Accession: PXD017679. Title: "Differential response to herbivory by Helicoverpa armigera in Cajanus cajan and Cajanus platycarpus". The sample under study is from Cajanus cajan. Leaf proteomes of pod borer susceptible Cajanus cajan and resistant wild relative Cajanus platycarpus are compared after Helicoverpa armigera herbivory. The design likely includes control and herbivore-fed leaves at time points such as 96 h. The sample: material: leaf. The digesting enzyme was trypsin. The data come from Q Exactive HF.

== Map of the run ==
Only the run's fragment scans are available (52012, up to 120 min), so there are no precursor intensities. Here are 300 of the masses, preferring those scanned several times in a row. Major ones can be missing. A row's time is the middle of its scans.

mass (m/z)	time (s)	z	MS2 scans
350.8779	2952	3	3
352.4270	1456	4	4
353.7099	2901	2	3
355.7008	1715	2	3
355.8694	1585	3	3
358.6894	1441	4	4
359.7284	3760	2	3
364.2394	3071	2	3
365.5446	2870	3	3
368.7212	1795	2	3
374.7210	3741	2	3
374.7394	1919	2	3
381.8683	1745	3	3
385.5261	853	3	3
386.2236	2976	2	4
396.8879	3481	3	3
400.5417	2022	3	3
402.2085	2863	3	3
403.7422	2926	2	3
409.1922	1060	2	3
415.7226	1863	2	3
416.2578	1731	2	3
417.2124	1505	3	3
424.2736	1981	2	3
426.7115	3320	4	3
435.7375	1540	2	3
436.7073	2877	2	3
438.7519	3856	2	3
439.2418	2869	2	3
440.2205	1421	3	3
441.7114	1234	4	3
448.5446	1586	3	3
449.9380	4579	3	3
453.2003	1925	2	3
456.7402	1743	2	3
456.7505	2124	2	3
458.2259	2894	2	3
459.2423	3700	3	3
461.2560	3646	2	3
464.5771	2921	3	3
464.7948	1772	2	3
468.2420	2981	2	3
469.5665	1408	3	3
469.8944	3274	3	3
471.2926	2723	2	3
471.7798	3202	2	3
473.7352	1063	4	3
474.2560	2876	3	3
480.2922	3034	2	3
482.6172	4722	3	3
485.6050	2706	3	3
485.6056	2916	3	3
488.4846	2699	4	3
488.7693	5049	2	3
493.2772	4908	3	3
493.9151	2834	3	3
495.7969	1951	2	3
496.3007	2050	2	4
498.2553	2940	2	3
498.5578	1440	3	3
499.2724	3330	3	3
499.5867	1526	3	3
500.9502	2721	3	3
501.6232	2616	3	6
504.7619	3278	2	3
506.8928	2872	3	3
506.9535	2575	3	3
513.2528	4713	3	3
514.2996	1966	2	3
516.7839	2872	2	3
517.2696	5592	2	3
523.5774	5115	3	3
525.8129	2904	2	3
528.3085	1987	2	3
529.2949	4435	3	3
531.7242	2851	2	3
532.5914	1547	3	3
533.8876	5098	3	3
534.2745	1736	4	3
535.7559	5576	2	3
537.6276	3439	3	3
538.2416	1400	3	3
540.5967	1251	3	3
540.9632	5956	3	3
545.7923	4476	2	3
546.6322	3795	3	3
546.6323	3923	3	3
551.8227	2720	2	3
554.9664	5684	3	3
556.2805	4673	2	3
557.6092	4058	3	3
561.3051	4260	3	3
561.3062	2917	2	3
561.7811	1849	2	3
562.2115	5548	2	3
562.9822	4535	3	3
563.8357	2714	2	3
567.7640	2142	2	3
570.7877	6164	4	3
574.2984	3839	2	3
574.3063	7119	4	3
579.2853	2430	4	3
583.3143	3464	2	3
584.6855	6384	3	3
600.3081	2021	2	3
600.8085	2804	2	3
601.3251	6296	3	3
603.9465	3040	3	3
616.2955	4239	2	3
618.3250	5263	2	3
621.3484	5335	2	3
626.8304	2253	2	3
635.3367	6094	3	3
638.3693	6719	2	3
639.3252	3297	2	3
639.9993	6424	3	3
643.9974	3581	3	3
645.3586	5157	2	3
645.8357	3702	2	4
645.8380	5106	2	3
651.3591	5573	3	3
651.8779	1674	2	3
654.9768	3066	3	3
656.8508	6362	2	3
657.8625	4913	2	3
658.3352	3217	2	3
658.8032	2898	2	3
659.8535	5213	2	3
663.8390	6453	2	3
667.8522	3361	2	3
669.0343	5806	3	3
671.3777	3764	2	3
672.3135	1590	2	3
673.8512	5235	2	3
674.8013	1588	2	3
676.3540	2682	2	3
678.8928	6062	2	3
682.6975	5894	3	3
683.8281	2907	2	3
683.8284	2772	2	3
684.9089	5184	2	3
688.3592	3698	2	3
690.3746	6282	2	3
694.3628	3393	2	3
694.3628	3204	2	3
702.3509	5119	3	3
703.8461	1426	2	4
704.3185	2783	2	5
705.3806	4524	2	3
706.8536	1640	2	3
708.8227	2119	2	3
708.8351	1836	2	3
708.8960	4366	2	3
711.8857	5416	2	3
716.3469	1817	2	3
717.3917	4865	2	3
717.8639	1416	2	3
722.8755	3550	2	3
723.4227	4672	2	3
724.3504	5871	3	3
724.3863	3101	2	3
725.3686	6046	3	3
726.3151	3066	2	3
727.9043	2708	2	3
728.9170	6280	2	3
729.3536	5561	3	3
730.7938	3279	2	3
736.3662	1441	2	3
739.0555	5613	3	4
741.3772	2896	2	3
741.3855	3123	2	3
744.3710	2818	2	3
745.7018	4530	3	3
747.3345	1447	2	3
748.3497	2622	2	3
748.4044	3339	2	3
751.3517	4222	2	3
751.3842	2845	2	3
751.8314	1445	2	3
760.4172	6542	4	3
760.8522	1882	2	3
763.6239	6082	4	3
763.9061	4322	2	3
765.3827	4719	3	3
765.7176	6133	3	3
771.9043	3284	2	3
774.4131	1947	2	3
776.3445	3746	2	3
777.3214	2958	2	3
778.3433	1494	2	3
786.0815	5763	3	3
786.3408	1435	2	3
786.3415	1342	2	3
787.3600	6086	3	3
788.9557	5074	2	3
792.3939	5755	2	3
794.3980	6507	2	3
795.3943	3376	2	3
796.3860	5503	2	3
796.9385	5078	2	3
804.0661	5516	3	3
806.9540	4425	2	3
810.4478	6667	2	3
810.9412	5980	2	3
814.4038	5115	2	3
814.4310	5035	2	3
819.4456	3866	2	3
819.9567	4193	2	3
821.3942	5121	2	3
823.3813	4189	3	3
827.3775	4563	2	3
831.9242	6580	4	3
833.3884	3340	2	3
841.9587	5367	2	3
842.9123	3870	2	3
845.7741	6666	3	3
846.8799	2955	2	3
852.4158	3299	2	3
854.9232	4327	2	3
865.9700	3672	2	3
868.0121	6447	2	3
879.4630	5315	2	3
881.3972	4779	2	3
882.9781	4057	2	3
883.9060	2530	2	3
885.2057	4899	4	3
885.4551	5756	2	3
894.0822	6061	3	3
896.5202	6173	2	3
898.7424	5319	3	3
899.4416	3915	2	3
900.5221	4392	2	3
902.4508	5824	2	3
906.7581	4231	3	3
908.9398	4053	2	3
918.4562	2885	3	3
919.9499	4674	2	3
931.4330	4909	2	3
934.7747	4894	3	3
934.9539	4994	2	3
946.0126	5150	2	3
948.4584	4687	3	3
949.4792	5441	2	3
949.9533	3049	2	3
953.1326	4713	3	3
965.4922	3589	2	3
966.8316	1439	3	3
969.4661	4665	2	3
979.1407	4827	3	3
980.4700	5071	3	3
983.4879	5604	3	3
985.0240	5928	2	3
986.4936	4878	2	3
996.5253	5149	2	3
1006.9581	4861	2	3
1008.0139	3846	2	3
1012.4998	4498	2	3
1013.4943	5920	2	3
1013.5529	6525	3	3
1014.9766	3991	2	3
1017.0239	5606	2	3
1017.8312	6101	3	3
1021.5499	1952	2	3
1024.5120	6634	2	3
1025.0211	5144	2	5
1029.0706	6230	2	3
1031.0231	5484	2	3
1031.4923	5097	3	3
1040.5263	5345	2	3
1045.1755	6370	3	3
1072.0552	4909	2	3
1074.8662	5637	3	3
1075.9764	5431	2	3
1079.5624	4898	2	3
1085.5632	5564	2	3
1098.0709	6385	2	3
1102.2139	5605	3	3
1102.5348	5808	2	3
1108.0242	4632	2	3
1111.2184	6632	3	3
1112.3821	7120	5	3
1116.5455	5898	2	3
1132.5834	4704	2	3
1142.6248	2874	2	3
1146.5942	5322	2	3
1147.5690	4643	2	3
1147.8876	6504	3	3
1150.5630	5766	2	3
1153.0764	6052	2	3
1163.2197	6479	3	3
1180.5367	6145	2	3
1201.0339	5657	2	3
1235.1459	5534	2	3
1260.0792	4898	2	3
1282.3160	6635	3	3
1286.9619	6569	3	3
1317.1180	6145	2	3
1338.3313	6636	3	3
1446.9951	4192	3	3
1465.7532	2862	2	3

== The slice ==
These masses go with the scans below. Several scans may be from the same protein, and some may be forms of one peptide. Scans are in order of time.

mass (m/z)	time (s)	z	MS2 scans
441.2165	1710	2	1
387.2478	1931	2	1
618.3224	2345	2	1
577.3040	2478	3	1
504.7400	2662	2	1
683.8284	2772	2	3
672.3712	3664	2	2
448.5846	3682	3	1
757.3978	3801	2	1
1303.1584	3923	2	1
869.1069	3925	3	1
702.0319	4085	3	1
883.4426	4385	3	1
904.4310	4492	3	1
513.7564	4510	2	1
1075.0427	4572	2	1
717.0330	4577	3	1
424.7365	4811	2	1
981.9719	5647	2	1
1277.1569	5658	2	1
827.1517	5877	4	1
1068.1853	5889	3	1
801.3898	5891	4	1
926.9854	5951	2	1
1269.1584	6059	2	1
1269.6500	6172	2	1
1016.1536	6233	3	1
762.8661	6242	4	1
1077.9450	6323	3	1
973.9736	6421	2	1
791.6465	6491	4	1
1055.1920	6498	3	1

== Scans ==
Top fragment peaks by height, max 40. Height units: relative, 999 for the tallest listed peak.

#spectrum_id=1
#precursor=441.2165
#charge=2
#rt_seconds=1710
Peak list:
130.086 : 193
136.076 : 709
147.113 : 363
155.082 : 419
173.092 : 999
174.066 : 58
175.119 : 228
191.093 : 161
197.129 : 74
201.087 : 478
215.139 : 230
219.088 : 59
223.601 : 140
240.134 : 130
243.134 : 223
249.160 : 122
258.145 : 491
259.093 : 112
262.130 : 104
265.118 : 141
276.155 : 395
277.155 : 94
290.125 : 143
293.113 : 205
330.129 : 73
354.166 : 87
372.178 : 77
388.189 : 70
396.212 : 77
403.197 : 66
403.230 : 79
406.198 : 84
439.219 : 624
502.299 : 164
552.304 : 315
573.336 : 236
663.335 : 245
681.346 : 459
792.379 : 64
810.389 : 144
Explained peaks:
ion	m/z
y1 +K	147.113
y2 +E	276.155
y3 +Y	439.219
y4 +I	552.304
y5 +E	681.346
y6 +E	810.389
b2 +AE	201.087
b3 +E	330.129
y1-NH3	130.086
y2-H2O	258.145
y5-H2O	663.335
y6-H2O	792.379
a2	173.092
internal-EI-CO	215.139
internal-EI	243.134
internal-IY-CO	249.160
internal-EE	259.093
internal-YE-CO	265.118
internal-IY	277.155
internal-YE	293.113
internal-EEI-H2O	354.166
internal-EEI	372.178
internal-EIY-H2O	388.189
internal-EIY	406.198
imm(Y)	136.076
Putative peptide: AEEIYEK
Confidence in the match: near certain
From: adenosylhomocysteinase (KK1_001071, A0A151SJG3)

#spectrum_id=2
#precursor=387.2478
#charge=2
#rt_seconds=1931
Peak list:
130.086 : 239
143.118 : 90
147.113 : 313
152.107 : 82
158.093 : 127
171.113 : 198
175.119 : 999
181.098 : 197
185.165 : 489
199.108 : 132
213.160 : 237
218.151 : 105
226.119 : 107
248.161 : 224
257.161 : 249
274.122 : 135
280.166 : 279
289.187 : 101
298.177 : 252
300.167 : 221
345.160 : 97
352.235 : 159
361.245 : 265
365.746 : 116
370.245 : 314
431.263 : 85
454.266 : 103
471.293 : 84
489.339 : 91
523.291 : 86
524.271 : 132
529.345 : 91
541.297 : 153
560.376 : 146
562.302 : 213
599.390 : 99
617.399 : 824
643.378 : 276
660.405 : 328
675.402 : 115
Explained peaks:
ion	m/z
y1 +K	147.113
y2 +T	248.161
y3 +L	361.245
y4 +K	489.339
y5 +A	560.376
y6 +G	617.399
y1-NH3	130.086
y6-H2O	599.390
a3	257.161
internal-GAKL	370.245
Putative peptide: (carb)-LGAKLTK
Confidence in the match: very likely
From: adenosylhomocysteinase (KK1_001071, A0A151SJG3)

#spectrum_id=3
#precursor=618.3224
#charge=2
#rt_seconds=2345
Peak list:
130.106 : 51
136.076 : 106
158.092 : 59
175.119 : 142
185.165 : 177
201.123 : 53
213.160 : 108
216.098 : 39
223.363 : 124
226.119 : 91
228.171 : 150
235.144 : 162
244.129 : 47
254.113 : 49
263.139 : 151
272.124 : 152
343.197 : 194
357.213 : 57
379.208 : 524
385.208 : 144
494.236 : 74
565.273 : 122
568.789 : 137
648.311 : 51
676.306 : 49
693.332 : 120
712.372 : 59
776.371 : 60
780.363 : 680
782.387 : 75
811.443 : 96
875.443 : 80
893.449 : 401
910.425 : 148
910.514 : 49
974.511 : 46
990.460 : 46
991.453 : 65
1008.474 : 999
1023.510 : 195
Explained peaks:
ion	m/z
y1 +R	175.119
y3 +FG	379.208
y4 +D	494.236
y5 +A	565.273
y6 +Q	693.332
y7 +S	780.363
y8 +I	893.449
y9 +D	1008.474
y10^2 +K	568.789
b2 +VK	228.171
b3 +D	343.197
y1-NH3	158.092
y6-NH3	676.306
y8-H2O	875.443
y9-H2O	990.460
y9-NH3	991.453
internal-IS	201.123
internal-SQ	216.098
internal-KD	244.129
internal-KDI	357.213
Putative peptide: VKDISQADFGR
Confidence in the match: near certain
From: adenosylhomocysteinase (KK1_001071, A0A151SJG3)

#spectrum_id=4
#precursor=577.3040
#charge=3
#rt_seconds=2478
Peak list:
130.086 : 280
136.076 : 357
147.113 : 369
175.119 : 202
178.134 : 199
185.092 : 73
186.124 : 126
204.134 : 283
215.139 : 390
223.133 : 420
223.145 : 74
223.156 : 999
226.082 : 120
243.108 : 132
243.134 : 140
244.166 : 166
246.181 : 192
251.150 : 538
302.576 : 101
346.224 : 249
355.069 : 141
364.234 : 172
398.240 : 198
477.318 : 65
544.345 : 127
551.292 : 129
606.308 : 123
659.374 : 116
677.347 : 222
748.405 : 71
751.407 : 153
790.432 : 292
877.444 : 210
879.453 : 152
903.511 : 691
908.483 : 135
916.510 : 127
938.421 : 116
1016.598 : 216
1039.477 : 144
Explained peaks:
ion	m/z
y1 +K	147.113
y2 +G	204.134
y5^2 +VAI	244.166
y6 +G	544.345
y9 +EDK	916.510
b2 +IE	243.134
y1-NH3	130.086
y2-H2O	186.124
a2	215.139
Putative peptide: IENQTEVEDKGVAIGK
Confidence in the match: very likely
From: methionine--tRNA ligase (KK1_008186, A0A151U822)

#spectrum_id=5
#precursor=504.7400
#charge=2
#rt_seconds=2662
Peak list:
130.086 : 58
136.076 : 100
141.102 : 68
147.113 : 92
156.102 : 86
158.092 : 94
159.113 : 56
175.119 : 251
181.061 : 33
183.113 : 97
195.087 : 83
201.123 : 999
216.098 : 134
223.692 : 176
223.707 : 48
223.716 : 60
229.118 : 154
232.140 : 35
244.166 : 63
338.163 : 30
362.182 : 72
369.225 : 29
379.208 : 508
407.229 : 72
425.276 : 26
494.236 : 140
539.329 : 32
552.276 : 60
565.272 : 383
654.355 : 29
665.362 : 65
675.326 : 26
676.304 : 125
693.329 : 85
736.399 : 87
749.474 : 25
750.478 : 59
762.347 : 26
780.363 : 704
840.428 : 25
Compared with scan 3, this peptide measures about 227.16 Da lighter. Recurring here: that scan's y1, y3, y4, y5, y6 and y7.
Explained peaks:
ion	m/z
y1 +R	175.119
y2 +G	232.140
y3 +F	379.208
y4 +D	494.236
y5 +A	565.272
y6 +Q	693.329
y7 +S	780.363
b2 +DI	229.118
y1-NH3	158.092
y3-NH3	362.182
y6-H2O	675.326
y6-NH3	676.304
y6-H2O^2	338.163
y7-H2O	762.347
a2	201.123
internal-SQ	216.098
Putative peptide: DISQADFGR
Confidence in the match: near certain
From: adenosylhomocysteinase (KK1_001071, A0A151SJG3)

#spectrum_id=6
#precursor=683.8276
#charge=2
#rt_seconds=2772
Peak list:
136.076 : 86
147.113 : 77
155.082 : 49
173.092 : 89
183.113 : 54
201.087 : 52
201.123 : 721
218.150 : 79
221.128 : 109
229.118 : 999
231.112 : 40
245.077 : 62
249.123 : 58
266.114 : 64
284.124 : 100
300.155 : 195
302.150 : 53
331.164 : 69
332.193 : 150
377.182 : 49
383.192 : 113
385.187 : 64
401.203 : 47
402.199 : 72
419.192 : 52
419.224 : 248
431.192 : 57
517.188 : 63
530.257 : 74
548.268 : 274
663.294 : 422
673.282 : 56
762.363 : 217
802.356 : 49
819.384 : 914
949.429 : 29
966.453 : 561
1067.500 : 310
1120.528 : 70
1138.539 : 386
Explained peaks: nothing assigned
Putative peptide: no confident match

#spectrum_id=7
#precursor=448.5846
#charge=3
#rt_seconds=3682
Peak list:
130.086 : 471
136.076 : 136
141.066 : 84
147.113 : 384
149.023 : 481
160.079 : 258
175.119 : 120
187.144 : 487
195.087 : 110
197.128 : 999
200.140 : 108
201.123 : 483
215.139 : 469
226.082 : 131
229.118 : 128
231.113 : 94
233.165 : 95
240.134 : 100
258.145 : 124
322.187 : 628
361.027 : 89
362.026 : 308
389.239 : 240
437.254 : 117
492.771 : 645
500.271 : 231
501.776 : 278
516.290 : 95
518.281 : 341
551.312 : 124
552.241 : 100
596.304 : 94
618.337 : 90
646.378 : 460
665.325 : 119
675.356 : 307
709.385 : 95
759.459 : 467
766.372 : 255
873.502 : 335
Explained peaks:
ion	m/z
y1 +K	147.113
y3 +LE	389.239
y4 +E	518.281
y5 +K	646.378
y6 +L	759.459
y7 +N	873.502
y7^2	437.254
y8^2 +E	501.776
y9^2 +V	551.312
y1-NH3	130.086
y2-H2O	258.145
y4-H2O	500.271
y8-H2O^2	492.771
a2	215.139
internal-VE-CO	201.123
internal-VE	229.118
Putative peptide: ELVENLKELEK
Confidence in the match: near certain
From: glutathione transferase (KK1_041033, A0A151R5B1)

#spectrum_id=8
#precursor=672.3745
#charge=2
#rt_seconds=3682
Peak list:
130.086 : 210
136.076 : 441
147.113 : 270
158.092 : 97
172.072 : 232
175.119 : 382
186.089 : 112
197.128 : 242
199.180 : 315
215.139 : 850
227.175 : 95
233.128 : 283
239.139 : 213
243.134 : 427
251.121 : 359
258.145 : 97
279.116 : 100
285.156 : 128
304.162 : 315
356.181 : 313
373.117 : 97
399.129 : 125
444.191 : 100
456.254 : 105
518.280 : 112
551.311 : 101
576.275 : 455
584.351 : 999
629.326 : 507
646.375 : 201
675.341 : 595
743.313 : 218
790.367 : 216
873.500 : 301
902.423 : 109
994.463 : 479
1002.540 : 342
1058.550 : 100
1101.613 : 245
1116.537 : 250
The same neutral mass as scan 7, in a different charge state and at about the same time. The peaks in common include that scan's y1, y4, y5, y7 and y9^2.
Explained peaks:
ion	m/z
y1 +K	147.113
y4 +ELE	518.280
y5 +K	646.375
y7 +NL	873.500
y8 +E	1002.540
y9 +V	1101.613
y9^2	551.311
b2 +EL	243.134
y1-NH3	130.086
y2-H2O	258.145
a2	215.139
Putative peptide: ELVENLKELEK
Confidence in the match: near certain
From: glutathione transferase (KK1_041033, A0A151R5B1)

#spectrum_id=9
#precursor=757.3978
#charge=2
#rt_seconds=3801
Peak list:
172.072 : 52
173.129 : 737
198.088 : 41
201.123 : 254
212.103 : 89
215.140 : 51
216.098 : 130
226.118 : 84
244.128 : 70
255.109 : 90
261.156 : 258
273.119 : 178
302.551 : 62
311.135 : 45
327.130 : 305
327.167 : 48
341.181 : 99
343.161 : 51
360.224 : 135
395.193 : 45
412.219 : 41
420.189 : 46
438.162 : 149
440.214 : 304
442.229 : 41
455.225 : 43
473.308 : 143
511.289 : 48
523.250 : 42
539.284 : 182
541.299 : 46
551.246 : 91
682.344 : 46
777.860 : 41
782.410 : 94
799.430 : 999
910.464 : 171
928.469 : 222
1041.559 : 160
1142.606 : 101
Explained peaks:
ion	m/z
y2 +NK	261.156
y3 +V	360.224
y4 +L	473.308
y7 +PND	799.430
y8 +E	928.469
y9 +L	1041.559
y10 +T	1142.606
b2 +SL	201.123
y2-NH3	244.128
y7-NH3	782.410
y8-H2O	910.464
b5-H2O	455.225
a2	173.129
internal-GN	172.072
internal-NT-H2O	198.088
internal-PN	212.103
internal-TL	215.140
internal-NT	216.098
internal-GNT-H2O	255.109
internal-GNT	273.119
internal-PND	327.130
internal-NDL	343.161
internal-PNDL	440.214
internal-NDLV	442.229
internal-PNDLV	539.284
Putative peptide: SLGNTLEPNDLVNK
Confidence in the match: near certain
From: methionine--tRNA ligase (KK1_008186, A0A151U822)

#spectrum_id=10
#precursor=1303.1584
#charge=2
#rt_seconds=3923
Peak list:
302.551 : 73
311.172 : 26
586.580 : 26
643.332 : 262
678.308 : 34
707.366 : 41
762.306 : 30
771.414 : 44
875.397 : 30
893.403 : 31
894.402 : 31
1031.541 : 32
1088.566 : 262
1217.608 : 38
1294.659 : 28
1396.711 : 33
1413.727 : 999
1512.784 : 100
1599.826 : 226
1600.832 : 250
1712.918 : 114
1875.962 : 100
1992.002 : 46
Explained peaks:
ion	m/z
y5	643.332
y6 +K	771.414
y8 +PY	1031.541
y9 +G	1088.566
y10 +E	1217.608
y12 +PV	1413.727
y12^2	707.366
y13 +V	1512.784
y14 +S	1599.826
y15 +I	1712.918
y16 +Y	1875.962
b8	893.403
y12-NH3	1396.711
b3-H2O	311.172
b8-H2O	875.397
parent-NH3^2	1294.659
b8 isotope	894.402
y14 isotope	1600.832
Putative peptide: LSQSQADYISVPVEGPYKPAHYR
Confidence in the match: very likely
From: adenosylhomocysteinase (KK1_001071, A0A151SJG3)

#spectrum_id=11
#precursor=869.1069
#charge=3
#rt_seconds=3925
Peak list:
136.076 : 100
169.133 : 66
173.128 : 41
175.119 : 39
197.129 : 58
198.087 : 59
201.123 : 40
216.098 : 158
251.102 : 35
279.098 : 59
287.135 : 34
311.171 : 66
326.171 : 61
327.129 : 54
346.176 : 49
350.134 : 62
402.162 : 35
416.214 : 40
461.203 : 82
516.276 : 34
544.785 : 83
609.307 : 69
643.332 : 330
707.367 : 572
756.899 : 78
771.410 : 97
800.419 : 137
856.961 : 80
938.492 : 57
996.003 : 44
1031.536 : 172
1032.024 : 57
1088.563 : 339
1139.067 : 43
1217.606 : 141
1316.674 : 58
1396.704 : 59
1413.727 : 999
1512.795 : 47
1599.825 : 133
Same neutral mass as scan 10, in a different charge state and at about the same time. Recurring here: scan 10's y5, y8, y9, y10, y12, y12^2, y13 and y14.
Explained peaks:
ion	m/z
y1 +R	175.119
y5	643.332
y8 +PYK	1031.536
y8^2	516.276
y9 +G	1088.563
y9^2	544.785
y10 +E	1217.606
y10^2	609.307
y11 +V	1316.674
y12 +P	1413.727
y12^2	707.367
y13 +V	1512.795
y13^2	756.899
y14 +S	1599.825
y14^2	800.419
y15^2 +I	856.961
y16^2 +Y	938.492
y17^2 +D	996.003
y20^2 +SQA	1139.067
b2 +LS	201.123
b4 +QS	416.214
y12-NH3	1396.704
b3-H2O	311.171
a2	173.128
internal-VP-CO	169.133
internal-VP	197.129
internal-SQ-H2O	198.087
internal-SQ	216.098
internal-DY-CO	251.102
internal-DY	279.098
internal-SQA	287.135
internal-PVE	326.171
internal-ADY	350.134
internal-SQAD	402.162
imm(Y)	136.076
Putative peptide: LSQSQADYISVPVEGPYKPAHYR
Confidence in the match: near certain
From: adenosylhomocysteinase (KK1_001071, A0A151SJG3)

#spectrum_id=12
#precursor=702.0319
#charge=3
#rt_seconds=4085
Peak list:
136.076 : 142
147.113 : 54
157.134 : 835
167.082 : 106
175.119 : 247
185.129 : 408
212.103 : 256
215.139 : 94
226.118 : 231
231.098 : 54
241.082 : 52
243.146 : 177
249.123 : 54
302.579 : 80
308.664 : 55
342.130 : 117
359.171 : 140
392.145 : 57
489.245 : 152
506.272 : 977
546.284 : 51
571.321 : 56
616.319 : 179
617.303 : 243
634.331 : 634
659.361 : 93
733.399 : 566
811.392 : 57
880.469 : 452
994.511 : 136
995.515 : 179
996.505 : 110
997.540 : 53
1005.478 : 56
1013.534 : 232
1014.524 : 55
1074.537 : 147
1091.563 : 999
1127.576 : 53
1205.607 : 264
Explained peaks:
ion	m/z
y1 +R	175.119
y4 +PSF	506.272
y5 +Q	634.331
y6 +V	733.399
y7 +F	880.469
y8 +N	994.511
y9 +P	1091.563
y9^2	546.284
y10 +N	1205.607
b2 +AL	185.129
b9	1013.534
y4-NH3	489.245
y5-H2O	616.319
y5-NH3	617.303
y5-H2O^2	308.664
y9-NH3	1074.537
b9-H2O	995.515
b9-NH3	996.505
a2	157.134
internal-NP	212.103
internal-TL	215.139
internal-QP	226.118
internal-ET	231.098
internal-NK	243.146
internal-PNF	359.171
Putative peptide: ALEETLNKNPNFVQPSFR
Confidence in the match: near certain
From: methionine--tRNA ligase (KK1_008186, A0A151U822)

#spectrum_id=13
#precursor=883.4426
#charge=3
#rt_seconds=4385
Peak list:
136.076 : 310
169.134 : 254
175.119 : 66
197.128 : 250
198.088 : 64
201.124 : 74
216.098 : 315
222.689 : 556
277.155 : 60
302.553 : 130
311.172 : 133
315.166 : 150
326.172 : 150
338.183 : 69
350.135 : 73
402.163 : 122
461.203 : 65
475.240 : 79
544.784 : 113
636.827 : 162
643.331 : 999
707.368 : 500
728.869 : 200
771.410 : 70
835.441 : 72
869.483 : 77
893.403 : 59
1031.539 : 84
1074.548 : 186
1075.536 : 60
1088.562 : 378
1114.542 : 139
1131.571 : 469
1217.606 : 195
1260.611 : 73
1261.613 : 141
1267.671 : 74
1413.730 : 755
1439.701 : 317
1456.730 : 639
Explained peaks:
ion	m/z
y1 +R	175.119
y2 +Y	338.183
y3 +H	475.240
y5 +PA	643.331
y8 +PYK(carb)	1074.548
y9 +G	1131.571
y10 +E	1260.611
y12 +PV	1456.730
y12^2	728.869
b2 +LS	201.124
b8	893.403
y9-NH3	1114.542
y12-NH3	1439.701
b3-H2O	311.172
internal-VP-CO	169.134
internal-VP	197.128
internal-SQ-H2O	198.088
internal-SQ	216.098
internal-YI	277.155
internal-PVE	326.172
internal-ADY	350.135
internal-SQAD	402.163
imm(Y)	136.076
Putative peptide: LSQSQADYISVPVEGPYK(carb)PAHYR
Confidence in the match: long shot
From: adenosylhomocysteinase (KK1_001071, A0A151SJG3), if the peptide is right

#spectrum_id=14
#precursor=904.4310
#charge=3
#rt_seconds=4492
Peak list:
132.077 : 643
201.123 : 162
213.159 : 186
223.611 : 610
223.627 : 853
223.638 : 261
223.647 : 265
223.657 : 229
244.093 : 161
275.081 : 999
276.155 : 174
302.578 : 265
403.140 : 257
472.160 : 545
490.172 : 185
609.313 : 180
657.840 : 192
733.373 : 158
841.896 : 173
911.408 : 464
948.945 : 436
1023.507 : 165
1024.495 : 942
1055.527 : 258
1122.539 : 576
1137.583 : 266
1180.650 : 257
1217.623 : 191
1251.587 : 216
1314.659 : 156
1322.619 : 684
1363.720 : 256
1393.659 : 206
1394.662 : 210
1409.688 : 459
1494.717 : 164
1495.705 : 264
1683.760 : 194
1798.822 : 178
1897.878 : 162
Explained peaks:
ion	m/z
y2 +EK	276.155
y6	733.373
y10	1122.539
y11 +E	1251.587
y12 +A	1322.619
y13 +A	1393.659
y14 +T	1494.717
y16^2 +ST	841.896
y18^2 +VD	948.945
b2 +NC(cam)	275.081
b3 +Q	403.140
b4 +S	490.172
b4-H2O	472.160
y13 isotope	1394.662
Putative peptide: NC(cam)QSILVVDSTTAAEGNAFKDDVEK
Confidence in the match: near certain
From: methionine--tRNA ligase (KK1_008186, A0A151U822)

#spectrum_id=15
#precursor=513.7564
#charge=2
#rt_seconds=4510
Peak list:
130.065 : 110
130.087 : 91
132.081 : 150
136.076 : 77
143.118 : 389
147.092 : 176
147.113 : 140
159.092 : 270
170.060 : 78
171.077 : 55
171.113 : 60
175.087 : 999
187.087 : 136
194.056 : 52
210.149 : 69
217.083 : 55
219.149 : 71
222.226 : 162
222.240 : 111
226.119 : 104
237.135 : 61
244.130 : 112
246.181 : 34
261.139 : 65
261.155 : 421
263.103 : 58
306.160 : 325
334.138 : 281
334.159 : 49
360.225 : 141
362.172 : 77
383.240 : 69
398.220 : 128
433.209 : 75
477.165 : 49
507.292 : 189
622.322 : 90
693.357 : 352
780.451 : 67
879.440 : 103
Explained peaks:
ion	m/z
y1 +K	147.113
y2 +N	261.155
y3 +V	360.225
y4 +F	507.292
y5 +D	622.322
y6 +A	693.357
y7 +W	879.440
b2 +FW	334.159
y1-NH3	130.087
y2-NH3	244.130
a2	306.160
internal-ADF	334.138
internal-DFV	362.172
internal-ADFV	433.209
imm(W)	159.092
Putative peptide: FWADFVNK
Confidence in the match: near certain
From: glutathione transferase (KK1_041033, A0A151R5B1)

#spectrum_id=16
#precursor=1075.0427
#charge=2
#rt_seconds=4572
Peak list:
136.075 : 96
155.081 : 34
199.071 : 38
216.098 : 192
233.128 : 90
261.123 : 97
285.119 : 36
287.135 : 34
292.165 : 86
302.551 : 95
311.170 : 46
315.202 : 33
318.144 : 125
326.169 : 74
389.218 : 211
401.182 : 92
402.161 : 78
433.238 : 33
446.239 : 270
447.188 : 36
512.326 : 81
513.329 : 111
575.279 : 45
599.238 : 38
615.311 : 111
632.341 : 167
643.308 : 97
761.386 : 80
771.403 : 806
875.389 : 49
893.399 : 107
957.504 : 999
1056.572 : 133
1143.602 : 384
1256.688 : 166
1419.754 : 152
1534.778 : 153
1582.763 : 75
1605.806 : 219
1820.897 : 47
Against scan 11, the neutral mass is about 456.23 Da lighter. Moved by the same mass: scan 11's y9 to 632.341 (y6 here), y10 to 761.386 (y7 here), y12 to 957.504 (y9 here), y13 to 1056.572 (y10 here), y14 to 1143.602 (y11 here).
Explained peaks:
ion	m/z
y3 +KPA	315.202
y6 +GPY	632.341
y7 +E	761.386
y9 +PV	957.504
y10 +V	1056.572
y11 +S	1143.602
y12 +I	1256.688
y13 +Y	1419.754
y14 +D	1534.778
y15 +A	1605.806
y17 +SQ	1820.897
b6	615.311
b8 +DY	893.399
b3-H2O	311.170
b8-H2O	875.389
internal-GP	155.081
internal-SQ	216.098
internal-PY-CO	233.128
internal-PY	261.123
internal-SQA	287.135
internal-YK	292.165
internal-GPY	318.144
internal-PVE	326.169
internal-PYK	389.218
internal-SQAD	402.161
internal-GPYK	446.239
internal-EGPY	447.188
internal-PVEGPY	643.308
imm(Y)	136.075
Putative peptide: LSQSQADYISVPVEGPYKPA
Confidence in the match: near certain
From: adenosylhomocysteinase (KK1_001071, A0A151SJG3)

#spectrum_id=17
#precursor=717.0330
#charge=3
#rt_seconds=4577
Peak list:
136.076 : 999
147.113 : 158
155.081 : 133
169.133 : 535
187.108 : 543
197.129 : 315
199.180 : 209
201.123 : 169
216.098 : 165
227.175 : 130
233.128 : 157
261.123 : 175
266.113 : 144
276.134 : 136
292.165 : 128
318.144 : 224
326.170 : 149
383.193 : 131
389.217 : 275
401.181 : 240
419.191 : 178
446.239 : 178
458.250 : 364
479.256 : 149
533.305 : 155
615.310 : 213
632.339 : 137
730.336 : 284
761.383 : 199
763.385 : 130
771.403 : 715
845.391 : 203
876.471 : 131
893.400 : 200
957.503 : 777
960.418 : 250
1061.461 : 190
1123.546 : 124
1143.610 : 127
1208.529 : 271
Same neutral mass as scan 16, in a different charge state and at about the same time. Recurring here: scan 16's b6, b8, y6, y7, y9 and y11.
Explained peaks:
ion	m/z
y2 +PA	187.108
y6	632.339
y7 +E	761.383
y9 +PV	957.503
y9^2	479.256
y11 +SV	1143.610
b2 +LS	201.123
b6	615.310
b7 +D	730.336
b8 +Y	893.400
internal-GPY	318.144
internal-PVE	326.170
internal-PVEG	383.193
internal-PYK	389.217
internal-GPYK	446.239
imm(Y)	136.076
Putative peptide: LSQSQADYISVPVEGPYKPA
Confidence in the match: very likely
From: adenosylhomocysteinase (KK1_001071, A0A151SJG3)

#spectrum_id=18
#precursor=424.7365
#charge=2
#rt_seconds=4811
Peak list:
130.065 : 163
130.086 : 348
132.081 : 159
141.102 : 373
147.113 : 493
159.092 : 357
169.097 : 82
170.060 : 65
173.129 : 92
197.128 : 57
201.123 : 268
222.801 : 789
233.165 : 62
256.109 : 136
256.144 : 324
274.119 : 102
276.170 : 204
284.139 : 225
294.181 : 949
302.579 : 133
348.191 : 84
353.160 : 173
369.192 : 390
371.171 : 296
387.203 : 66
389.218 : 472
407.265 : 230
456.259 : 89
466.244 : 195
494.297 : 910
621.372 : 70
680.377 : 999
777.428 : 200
Explained peaks:
ion	m/z
y1 +K	147.113
y2 +F	294.181
y3 +L	407.265
y4 +S	494.297
y5 +W	680.377
y6 +P	777.428
y6^2	389.218
b2 +AP	169.097
y1-NH3	130.086
y2-H2O	276.170
a2	141.102
internal-SL-CO	173.129
internal-SL	201.123
internal-WS-H2O	256.109
internal-PW-CO	256.144
internal-WS	274.119
internal-PW	284.139
internal-SLF	348.191
internal-PWS-H2O	353.160
internal-WSL-H2O	369.192
internal-PWS	371.171
internal-WSL	387.203
imm(W)	159.092
Putative peptide: APWSLFK
Confidence in the match: near certain
From: methionine--tRNA ligase (KK1_008186, A0A151U822)

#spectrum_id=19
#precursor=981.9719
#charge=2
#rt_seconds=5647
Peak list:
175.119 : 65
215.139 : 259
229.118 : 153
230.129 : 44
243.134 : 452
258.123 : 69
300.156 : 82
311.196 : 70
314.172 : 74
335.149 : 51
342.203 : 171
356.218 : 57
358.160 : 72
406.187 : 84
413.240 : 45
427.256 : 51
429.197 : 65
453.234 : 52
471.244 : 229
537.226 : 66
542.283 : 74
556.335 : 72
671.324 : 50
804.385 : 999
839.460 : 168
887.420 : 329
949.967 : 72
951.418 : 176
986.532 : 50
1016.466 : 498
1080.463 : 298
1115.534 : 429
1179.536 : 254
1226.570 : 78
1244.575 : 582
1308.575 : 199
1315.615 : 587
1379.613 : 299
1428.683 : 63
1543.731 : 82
Explained peaks:
ion	m/z
y1 +R	175.119
y2 +C(cam)	335.149
y3 +A	406.187
y4 +M	537.226
y7 +PGL	804.385
y8 +M(ox)	951.418
y9 +E	1080.463
y10 +V	1179.536
y11 +E	1308.575
y12 +A	1379.613
b2 +LE	243.134
b3 +L	356.218
b4 +D	471.244
y8-CH4SO	887.420
y9-CH4SO	1016.466
y10-CH4SO	1115.534
y11-CH4SO	1244.575
y12-CH4SO	1315.615
y14-CH4SO	1543.731
b4-H2O	453.234
a2	215.139
parent-CH4SO^2	949.967
internal-LD	229.118
internal-DLA	300.156
internal-LAE	314.172
internal-LDL	342.203
internal-ELD	358.160
internal-LDLA	413.240
internal-DLAE	429.197
Putative peptide: LELDLAEVEM(ox)PGLMAC(cam)R
Confidence in the match: near certain
From: adenosylhomocysteinase (KK1_001071, A0A151SJG3)

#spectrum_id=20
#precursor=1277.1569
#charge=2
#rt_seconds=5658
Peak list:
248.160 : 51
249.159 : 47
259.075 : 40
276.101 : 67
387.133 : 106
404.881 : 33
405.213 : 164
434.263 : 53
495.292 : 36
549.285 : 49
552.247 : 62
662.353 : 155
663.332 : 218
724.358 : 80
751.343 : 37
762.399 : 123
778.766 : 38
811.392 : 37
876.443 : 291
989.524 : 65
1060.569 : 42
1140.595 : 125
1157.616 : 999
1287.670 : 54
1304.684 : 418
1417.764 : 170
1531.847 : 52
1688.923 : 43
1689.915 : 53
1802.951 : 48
Explained peaks:
ion	m/z
y2 +TK	248.160
y4 +SV	434.263
y5 +D	549.285
y6 +N	663.332
y7 +V	762.399
y8 +N	876.443
y9 +I	989.524
y10 +A	1060.569
y11 +P	1157.616
y12 +F	1304.684
y13 +L	1417.764
y16 +GTL	1688.923
y17 +N	1802.951
b3 +LYQ	405.213
b4 +M(ox)	552.247
b6 +QA	751.343
y11-NH3	1140.595
y12-NH3	1287.670
a2	249.159
internal-QM(ox)	276.101
internal-PAINV	495.292
y16 isotope	1689.915
Putative peptide: LYQM(ox)QANGTLLFPAINVNDSVTK
Confidence in the match: near certain
From: adenosylhomocysteinase (KK1_001071, A0A151SJG3)

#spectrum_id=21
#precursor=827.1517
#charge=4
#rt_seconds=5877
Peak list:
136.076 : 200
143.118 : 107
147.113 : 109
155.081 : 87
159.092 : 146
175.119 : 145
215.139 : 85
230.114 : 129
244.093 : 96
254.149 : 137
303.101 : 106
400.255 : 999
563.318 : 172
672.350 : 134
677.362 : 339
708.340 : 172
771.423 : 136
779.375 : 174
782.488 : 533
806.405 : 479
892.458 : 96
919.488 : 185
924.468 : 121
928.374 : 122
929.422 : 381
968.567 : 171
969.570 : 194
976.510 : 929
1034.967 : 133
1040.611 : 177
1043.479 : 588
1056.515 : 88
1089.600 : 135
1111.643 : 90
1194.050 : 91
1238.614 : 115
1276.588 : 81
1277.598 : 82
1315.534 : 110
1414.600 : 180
Explained peaks:
ion	m/z
y1 +K	147.113
y4 +PGV	400.255
y5 +Y	563.318
y6 +N	677.362
y7 +E	806.405
y8 +L	919.488
y9 +G	976.510
y10 +L	1089.600
b6	672.350
b7 +V	771.423
b16^2	929.422
b18^2 +ID	1043.479
b21^2 +MLG	1194.050
b18-NH3^2	1034.967
internal-PG	155.081
internal-NE	244.093
internal-PGV	254.149
imm(Y)	136.076
Putative peptide: MKNNAIVC(cam)NIGHFDNEIDMLGLENYPGVK
Confidence in the match: very likely
From: adenosylhomocysteinase (KK1_001071, A0A151SJG3)

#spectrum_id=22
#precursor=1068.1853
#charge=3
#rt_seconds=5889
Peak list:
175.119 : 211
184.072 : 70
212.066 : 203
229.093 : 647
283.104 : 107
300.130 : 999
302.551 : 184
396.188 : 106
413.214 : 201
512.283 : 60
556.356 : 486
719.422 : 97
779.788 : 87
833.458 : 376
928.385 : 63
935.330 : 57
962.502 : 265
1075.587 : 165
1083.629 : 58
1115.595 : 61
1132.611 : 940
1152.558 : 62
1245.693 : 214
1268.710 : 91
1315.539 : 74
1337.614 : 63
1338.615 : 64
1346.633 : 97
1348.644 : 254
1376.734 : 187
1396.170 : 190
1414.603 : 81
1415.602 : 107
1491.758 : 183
Explained peaks:
ion	m/z
y1 +R	175.119
y5	556.356
y6 +Y	719.422
y7 +N	833.458
y8 +E	962.502
y9 +L	1075.587
y10 +G	1132.611
y11 +L	1245.693
y12 +M	1376.734
y13 +D	1491.758
y20^2	1152.558
b2 +NN	229.093
b3 +A	300.130
b4 +I	413.214
b5 +V	512.283
b2-NH3	212.066
b3-NH3	283.104
b4-NH3	396.188
b12-H2O	1337.614
b12-H2O isotope	1338.615
Putative peptide: NNAIVC(cam)NIGHFDNEIDMLGLENYPGVKR
Confidence in the match: near certain
From: adenosylhomocysteinase (KK1_001071, A0A151SJG3)

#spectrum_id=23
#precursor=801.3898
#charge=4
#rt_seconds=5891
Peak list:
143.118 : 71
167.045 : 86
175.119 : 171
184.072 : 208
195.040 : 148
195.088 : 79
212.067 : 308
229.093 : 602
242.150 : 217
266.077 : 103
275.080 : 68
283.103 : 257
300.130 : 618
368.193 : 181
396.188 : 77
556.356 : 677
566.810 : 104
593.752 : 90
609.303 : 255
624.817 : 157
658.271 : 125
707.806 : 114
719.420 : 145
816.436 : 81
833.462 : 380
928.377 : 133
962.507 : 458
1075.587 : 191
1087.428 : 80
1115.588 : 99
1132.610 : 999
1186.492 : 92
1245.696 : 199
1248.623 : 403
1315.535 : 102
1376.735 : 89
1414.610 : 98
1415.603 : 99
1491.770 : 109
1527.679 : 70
The same neutral mass as scan 22, in a different charge state and at about the same time. The peaks in common include scan 22's y6, y7, y8, y9, y10, y11, y12 and y13.
Explained peaks:
ion	m/z
y1 +R	175.119
y5	556.356
y6 +Y	719.420
y7 +N	833.462
y8 +E	962.507
y9 +L	1075.587
y10 +G	1132.610
y10^2	566.810
y11 +L	1245.696
y12 +M	1376.735
y13 +D	1491.770
b2 +NN	229.093
b3 +A	300.130
y7-NH3	816.436
y10-NH3	1115.588
b2-NH3	212.067
b3-NH3	283.103
b4-NH3	396.188
internal-GH	195.088
internal-C(cam)N	275.080
Putative peptide: NNAIVC(cam)NIGHFDNEIDMLGLENYPGVKR
Confidence in the match: very likely
From: adenosylhomocysteinase (KK1_001071, A0A151SJG3)

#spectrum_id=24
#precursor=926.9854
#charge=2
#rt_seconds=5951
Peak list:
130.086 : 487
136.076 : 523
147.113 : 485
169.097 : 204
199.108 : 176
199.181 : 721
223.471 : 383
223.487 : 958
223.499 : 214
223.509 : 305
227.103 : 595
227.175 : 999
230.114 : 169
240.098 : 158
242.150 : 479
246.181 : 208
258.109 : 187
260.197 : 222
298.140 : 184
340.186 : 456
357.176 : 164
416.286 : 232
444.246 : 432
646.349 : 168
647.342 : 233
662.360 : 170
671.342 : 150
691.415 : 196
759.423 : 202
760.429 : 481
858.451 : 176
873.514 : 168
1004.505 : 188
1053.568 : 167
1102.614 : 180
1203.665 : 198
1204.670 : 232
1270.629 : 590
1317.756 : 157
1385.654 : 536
Explained peaks: nothing assigned
Putative peptide: unassigned

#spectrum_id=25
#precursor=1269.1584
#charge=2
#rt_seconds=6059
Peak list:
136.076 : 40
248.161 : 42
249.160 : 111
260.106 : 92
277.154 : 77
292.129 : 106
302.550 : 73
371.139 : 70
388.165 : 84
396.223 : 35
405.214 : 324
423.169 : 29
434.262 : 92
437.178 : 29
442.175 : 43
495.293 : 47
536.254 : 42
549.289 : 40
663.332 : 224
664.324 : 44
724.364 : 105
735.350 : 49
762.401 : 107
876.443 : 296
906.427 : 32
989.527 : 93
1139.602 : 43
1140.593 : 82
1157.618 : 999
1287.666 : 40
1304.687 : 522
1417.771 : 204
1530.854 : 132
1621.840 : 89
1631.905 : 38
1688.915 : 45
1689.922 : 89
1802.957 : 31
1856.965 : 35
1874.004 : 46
Relative to scan 20, this peptide measures about 16.00 Da lighter. The peaks in common include that scan's y7, y8, y9, y11, y12, y13, y16 and y17. Shifted by that mass: scan 20's b4 to 536.254, b6 to 735.350.
Explained peaks:
ion	m/z
y2 +TK	248.161
y4 +SV	434.262
y5 +D	549.289
y6 +N	663.332
y7 +V	762.401
y8 +N	876.443
y9 +I	989.527
y11 +PA	1157.618
y12 +F	1304.687
y13 +L	1417.771
y14 +L	1530.854
y15 +T	1631.905
y16 +G	1688.915
y17 +N	1802.957
y18 +A	1874.004
b2 +LY	277.154
b3 +Q	405.214
b4 +M	536.254
b6 +QA	735.350
y11-H2O	1139.602
y11-NH3	1140.593
y12-NH3	1287.666
b17-H2O	1856.965
a2	249.160
internal-QM	260.106
internal-YQ	292.129
internal-QMQ	388.165
internal-PAIN	396.223
internal-YQM	423.169
internal-PAINV	495.293
imm(Y)	136.076
y16 isotope	1689.922
Putative peptide: LYQMQANGTLLFPAINVNDSVTK
Confidence in the match: near certain
From: adenosylhomocysteinase (KK1_001071, A0A151SJG3)

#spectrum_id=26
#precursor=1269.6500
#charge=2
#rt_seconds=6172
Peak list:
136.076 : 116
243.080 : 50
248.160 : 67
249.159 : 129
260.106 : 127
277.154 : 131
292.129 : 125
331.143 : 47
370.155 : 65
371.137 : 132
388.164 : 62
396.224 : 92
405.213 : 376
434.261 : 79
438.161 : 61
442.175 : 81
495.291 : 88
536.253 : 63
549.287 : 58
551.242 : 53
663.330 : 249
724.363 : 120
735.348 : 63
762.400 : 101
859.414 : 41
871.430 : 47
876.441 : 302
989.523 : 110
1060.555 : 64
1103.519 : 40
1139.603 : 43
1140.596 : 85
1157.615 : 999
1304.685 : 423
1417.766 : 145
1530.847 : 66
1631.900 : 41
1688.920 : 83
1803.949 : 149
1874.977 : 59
Relative to scan 25, the neutral mass is about 0.98 Da heavier. The peaks in common include that scan's y8, y9, y11, y12, y13, y14, y15 and y16. Shifted by that mass: that scan's y17 to 1803.949, y18 to 1874.977.
Explained peaks:
ion	m/z
y2 +TK	248.160
y4 +SV	434.261
y5 +D	549.287
y6 +N	663.330
y7 +V	762.400
y8 +N	876.441
y9 +I	989.523
y10 +A	1060.555
y11 +P	1157.615
y12 +F	1304.685
y13 +L	1417.766
y14 +L	1530.847
y15 +T	1631.900
y16 +G	1688.920
y17 +N(deam)	1803.949
y18 +A	1874.977
b2 +LY	277.154
b3 +Q	405.213
b4 +M	536.253
b6 +QA	735.348
y8-NH3	859.414
y11-H2O	1139.603
y11-NH3	1140.596
b10-H2O	1103.519
a2	249.159
internal-QM	260.106
internal-YQ	292.129
internal-MQA	331.143
internal-QMQ	388.164
internal-PAIN	396.224
internal-PAINV	495.291
imm(Y)	136.076
Putative peptide: LYQMQAN(deam)GTLLFPAINVNDSVTK
Confidence in the match: near certain
From: adenosylhomocysteinase (KK1_001071, A0A151SJG3)

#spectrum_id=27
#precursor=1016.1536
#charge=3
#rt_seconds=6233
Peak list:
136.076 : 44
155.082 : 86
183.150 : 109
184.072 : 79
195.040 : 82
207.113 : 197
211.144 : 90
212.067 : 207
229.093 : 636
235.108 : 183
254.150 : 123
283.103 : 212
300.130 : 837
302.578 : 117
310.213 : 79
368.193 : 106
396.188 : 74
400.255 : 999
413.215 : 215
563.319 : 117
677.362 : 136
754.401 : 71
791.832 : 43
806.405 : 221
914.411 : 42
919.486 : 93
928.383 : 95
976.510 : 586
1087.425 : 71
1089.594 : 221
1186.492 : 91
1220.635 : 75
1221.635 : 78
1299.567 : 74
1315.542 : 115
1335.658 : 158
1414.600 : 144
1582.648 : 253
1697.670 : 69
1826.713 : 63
Relative to scan 23, the neutral mass is about 156.09 Da lighter. The peaks in common include scan 23's b2 and b3. Moved by the same mass: scan 23's y5 to 400.255 (y4 here), y6 to 563.319 (y5 here), y7 to 677.362 (y6 here), y8 to 806.405 (y7 here), y9 to 919.486 (y8 here).
Explained peaks:
ion	m/z
y4	400.255
y5 +Y	563.319
y6 +N	677.362
y7 +E	806.405
y8 +L	919.486
y9 +G	976.510
y10 +L	1089.594
y11 +M	1220.635
y12 +D	1335.658
b2 +NN	229.093
b3 +A	300.130
b4 +I	413.215
b2-NH3	212.067
b3-NH3	283.103
b4-NH3	396.188
internal-PG	155.082
internal-PGV	254.150
imm(Y)	136.076
y11 isotope	1221.635
Putative peptide: NNAIVC(cam)NIGHFDNEIDMLGLENYPGVK
Confidence in the match: very likely
From: adenosylhomocysteinase (KK1_001071, A0A151SJG3)

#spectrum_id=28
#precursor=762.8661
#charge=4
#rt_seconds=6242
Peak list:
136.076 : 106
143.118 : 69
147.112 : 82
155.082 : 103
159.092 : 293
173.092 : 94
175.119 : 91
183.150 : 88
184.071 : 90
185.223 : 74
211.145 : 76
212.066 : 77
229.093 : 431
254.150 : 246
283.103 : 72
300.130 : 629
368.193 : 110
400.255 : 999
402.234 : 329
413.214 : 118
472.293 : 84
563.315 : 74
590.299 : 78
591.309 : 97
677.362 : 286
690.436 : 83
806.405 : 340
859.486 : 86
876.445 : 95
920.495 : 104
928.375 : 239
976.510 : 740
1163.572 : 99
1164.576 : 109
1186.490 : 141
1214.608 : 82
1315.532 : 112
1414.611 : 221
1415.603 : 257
Explained peaks:
ion	m/z
y1 +K	147.112
y4 +PGV	400.255
y5 +Y	563.315
y6 +N	677.362
y7 +E	806.405
y9 +GL	976.510
b2 +NN	229.093
b3 +A	300.130
b4 +I	413.214
b2-NH3	212.066
b3-NH3	283.103
internal-PG	155.082
internal-PGV	254.150
imm(Y)	136.076
Putative peptide: NNAIVC(cam)NIGHFDNEIDMLGLENYPGVK via the M+2 peak
Confidence in the match: very likely
From: adenosylhomocysteinase (KK1_001071, A0A151SJG3)

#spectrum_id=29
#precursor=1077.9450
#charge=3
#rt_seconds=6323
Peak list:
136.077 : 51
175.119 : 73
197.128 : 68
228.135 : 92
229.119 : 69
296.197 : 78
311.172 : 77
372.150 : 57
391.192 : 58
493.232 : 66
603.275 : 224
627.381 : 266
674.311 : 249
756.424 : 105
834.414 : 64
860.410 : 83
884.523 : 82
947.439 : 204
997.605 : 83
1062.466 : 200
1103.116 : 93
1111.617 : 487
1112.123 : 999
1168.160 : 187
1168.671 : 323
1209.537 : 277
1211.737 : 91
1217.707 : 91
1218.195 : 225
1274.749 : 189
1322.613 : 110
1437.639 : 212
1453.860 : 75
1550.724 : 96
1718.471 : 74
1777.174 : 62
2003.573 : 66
Explained peaks: nothing assigned
Putative peptide: no reliable match
A peptide near this m/z would explain some peaks: ILSEYLDLFDSSVAPDESR [z=2] - y1 175.119, y3 391.192, y5 603.275, y6 674.311, y8 860.410, y9 947.439, y10 1062.466, y11 1209.537, y12 1322.613, y14 1550.724

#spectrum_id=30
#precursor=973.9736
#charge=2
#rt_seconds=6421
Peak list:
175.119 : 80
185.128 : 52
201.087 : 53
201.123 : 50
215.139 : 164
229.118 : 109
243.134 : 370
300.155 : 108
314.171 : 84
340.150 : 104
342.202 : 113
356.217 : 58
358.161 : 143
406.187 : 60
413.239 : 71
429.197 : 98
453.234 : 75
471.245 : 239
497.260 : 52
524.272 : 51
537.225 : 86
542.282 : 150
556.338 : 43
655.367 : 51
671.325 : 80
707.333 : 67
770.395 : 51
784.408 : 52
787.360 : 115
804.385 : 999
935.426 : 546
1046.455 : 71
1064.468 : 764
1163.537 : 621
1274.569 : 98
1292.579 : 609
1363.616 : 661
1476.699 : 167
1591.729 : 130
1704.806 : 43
Compared with scan 19, the neutral mass is about 16.00 Da lighter. The peaks in common include scan 19's b2, b3, b4, y1, y3, y4 and y7. Moved by the same mass: scan 19's y8 to 935.426, y9 to 1064.468, y10 to 1163.537, y11 to 1292.579, y12 to 1363.616.
Explained peaks:
ion	m/z
y1 +R	175.119
y3 +AC(cam)	406.187
y4 +M	537.225
y6 +GL	707.333
y7 +P	804.385
y8 +M	935.426
y9 +E	1064.468
y10 +V	1163.537
y11 +E	1292.579
y12 +A	1363.616
y13 +L	1476.699
y14 +D	1591.729
y15 +L	1704.806
b2 +LE	243.134
b3 +L	356.217
b4 +D	471.245
b6 +LA	655.367
b7 +E	784.408
y7-NH3	787.360
y9-H2O	1046.455
y11-H2O	1274.569
b4-H2O	453.234
a2	215.139
internal-LA	185.128
internal-AE	201.087
internal-LD-CO	201.123
internal-LD	229.118
internal-DLA	300.155
internal-LAE	314.171
internal-ELD-H2O	340.150
internal-LDL	342.202
internal-ELD	358.161
internal-LDLA	413.239
internal-DLAE	429.197
Putative peptide: LELDLAEVEMPGLMAC(cam)R
Confidence in the match: near certain
From: adenosylhomocysteinase (KK1_001071, A0A151SJG3)

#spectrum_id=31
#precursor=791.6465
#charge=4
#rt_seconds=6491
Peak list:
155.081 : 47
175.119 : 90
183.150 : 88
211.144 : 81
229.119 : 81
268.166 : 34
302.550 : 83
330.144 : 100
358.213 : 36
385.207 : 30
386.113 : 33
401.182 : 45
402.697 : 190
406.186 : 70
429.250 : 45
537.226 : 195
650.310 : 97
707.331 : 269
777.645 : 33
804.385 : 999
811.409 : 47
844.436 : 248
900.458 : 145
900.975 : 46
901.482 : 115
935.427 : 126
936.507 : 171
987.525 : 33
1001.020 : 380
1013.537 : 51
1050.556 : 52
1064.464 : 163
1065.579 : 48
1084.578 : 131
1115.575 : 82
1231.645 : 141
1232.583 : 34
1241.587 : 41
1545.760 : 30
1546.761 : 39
Relative to scan 30, the neutral mass is about 1216.62 Da heavier. Shared peaks include that scan's y1, y3, y4, y6, y7, y8 and y9.
Explained peaks:
ion	m/z
y1 +R	175.119
y3 +AC(cam)	406.186
y4 +M	537.226
y5 +L	650.310
y6 +G	707.331
y7 +P	804.385
y7^2	402.697
y8 +M	935.427
y9 +E	1064.464
b15^2	844.436
b16^2 +L	900.975
b17^2 +A	936.507
b18^2 +E	1001.020
b19^2 +V	1050.556
b2-NH3	211.144
internal-PG	155.081
internal-DI	229.119
internal-PGL	268.166
Putative peptide: VKDISQADFGRLELDLAEVEMPGLMAC(cam)R
Confidence in the match: very likely
From: adenosylhomocysteinase (KK1_001071, A0A151SJG3)

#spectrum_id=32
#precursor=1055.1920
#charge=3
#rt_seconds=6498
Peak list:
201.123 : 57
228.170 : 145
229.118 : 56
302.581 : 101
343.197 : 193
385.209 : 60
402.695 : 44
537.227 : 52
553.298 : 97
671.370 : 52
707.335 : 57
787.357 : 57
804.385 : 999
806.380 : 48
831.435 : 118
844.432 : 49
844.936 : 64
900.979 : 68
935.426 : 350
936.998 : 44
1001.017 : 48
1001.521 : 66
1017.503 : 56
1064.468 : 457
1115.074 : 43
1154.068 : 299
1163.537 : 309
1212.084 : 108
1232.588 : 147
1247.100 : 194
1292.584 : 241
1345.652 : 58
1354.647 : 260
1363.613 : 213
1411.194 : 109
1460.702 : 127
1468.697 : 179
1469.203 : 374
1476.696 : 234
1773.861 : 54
The same neutral mass as scan 31, in a different charge state and at about the same time. Shared peaks include that scan's b16^2, b18^2, y4, y6, y7, y7^2, y8 and y9.
Explained peaks:
ion	m/z
y4	537.227
y6 +GL	707.335
y7 +P	804.385
y7^2	402.695
y8 +M	935.426
y9 +E	1064.468
y10 +V	1163.537
y11 +E	1292.584
y12 +A	1363.613
y13 +L	1476.696
y20^2	1154.068
y22^2 +AD	1247.100
y24^2 +SQ	1354.647
y25^2 +I	1411.194
y26^2 +D	1468.697
b2 +VK	228.170
b3 +D	343.197
b6 +ISQ	671.370
b15^2	844.432
b16^2 +L	900.979
b18^2 +AE	1001.017
b20^2 +VE	1115.074
y7-NH3	787.357
internal-IS	201.123
internal-DI	229.118
b15^2 isotope	844.936
b18^2 isotope	1001.521
y26^2 isotope	1469.203
Putative peptide: VKDISQADFGRLELDLAEVEMPGLMAC(cam)R
Confidence in the match: near certain
From: adenosylhomocysteinase (KK1_001071, A0A151SJG3)

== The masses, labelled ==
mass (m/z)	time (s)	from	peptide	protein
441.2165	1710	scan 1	AEEIYEK	adenosylhomocysteinase (A0A151SJG3)
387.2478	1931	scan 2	(carb)-LGAKLTK	adenosylhomocysteinase (A0A151SJG3)
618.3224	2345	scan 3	VKDISQADFGR	adenosylhomocysteinase (A0A151SJG3)
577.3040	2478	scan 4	IENQTEVEDKGVAIGK	methionine--tRNA ligase (A0A151U822)
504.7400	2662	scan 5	DISQADFGR	adenosylhomocysteinase (A0A151SJG3)
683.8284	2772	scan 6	no label	-
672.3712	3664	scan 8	ELVENLKELEK	glutathione transferase (A0A151R5B1)
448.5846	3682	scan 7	ELVENLKELEK	glutathione transferase (A0A151R5B1)
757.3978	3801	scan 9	SLGNTLEPNDLVNK	methionine--tRNA ligase (A0A151U822)
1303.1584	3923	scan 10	LSQSQADYISVPVEGPYKPAHYR	adenosylhomocysteinase (A0A151SJG3)
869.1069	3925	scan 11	LSQSQADYISVPVEGPYKPAHYR	adenosylhomocysteinase (A0A151SJG3)
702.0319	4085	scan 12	ALEETLNKNPNFVQPSFR	methionine--tRNA ligase (A0A151U822)
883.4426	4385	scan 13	LSQSQADYISVPVEGPYK(carb)PAHYR (only a guess)	adenosylhomocysteinase (A0A151SJG3), if the peptide is right
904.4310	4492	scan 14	NC(cam)QSILVVDSTTAAEGNAFKDDVEK	methionine--tRNA ligase (A0A151U822)
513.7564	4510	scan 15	FWADFVNK	glutathione transferase (A0A151R5B1)
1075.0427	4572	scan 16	LSQSQADYISVPVEGPYKPA	adenosylhomocysteinase (A0A151SJG3)
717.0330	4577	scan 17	LSQSQADYISVPVEGPYKPA	adenosylhomocysteinase (A0A151SJG3)
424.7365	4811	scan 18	APWSLFK	methionine--tRNA ligase (A0A151U822)
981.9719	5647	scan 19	LELDLAEVEM(ox)PGLMAC(cam)R	adenosylhomocysteinase (A0A151SJG3)
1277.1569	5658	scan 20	LYQM(ox)QANGTLLFPAINVNDSVTK	adenosylhomocysteinase (A0A151SJG3)
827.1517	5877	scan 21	MKNNAIVC(cam)NIGHFDNEIDMLGLENYPGVK	adenosylhomocysteinase (A0A151SJG3)
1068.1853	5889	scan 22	NNAIVC(cam)NIGHFDNEIDMLGLENYPGVKR	adenosylhomocysteinase (A0A151SJG3)
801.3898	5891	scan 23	NNAIVC(cam)NIGHFDNEIDMLGLENYPGVKR	adenosylhomocysteinase (A0A151SJG3)
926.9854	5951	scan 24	no label	-
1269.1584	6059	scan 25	LYQMQANGTLLFPAINVNDSVTK	adenosylhomocysteinase (A0A151SJG3)
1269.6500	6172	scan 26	LYQMQAN(deam)GTLLFPAINVNDSVTK	adenosylhomocysteinase (A0A151SJG3)
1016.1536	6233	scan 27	NNAIVC(cam)NIGHFDNEIDMLGLENYPGVK	adenosylhomocysteinase (A0A151SJG3)
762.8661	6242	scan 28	NNAIVC(cam)NIGHFDNEIDMLGLENYPGVK via the M+2 peak	adenosylhomocysteinase (A0A151SJG3)
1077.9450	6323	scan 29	no label	-
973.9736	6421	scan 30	LELDLAEVEMPGLMAC(cam)R	adenosylhomocysteinase (A0A151SJG3)
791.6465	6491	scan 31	VKDISQADFGRLELDLAEVEMPGLMAC(cam)R	adenosylhomocysteinase (A0A151SJG3)
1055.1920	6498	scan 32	VKDISQADFGRLELDLAEVEMPGLMAC(cam)R	adenosylhomocysteinase (A0A151SJG3)

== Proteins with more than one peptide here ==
- Scans 1, 2, 3, 5, 10, 11, 16, 17, 19, 20, 21, 22, 23, 25, 26, 27, 28, 30, 31 and 32: 12 peptides of adenosylhomocysteinase (KK1_001071, A0A151SJG3). These scans cover residues 16-43, 159-165, 219-241, 345-374 and 393-422 of its 423 residues. Scan 13 may belong here too.
- Scans 4, 9, 12, 14 and 18: 5 peptides of methionine--tRNA ligase (KK1_008186, A0A151U822). These scans cover residues 223-240, 358-371, 424-448, 484-490 and 568-583 of its 601 residues.
- Scans 7, 8 and 15: 2 peptides of glutathione transferase (KK1_041033, A0A151R5B1). These scans cover residues 97-104 and 127-137 of its 219 residues.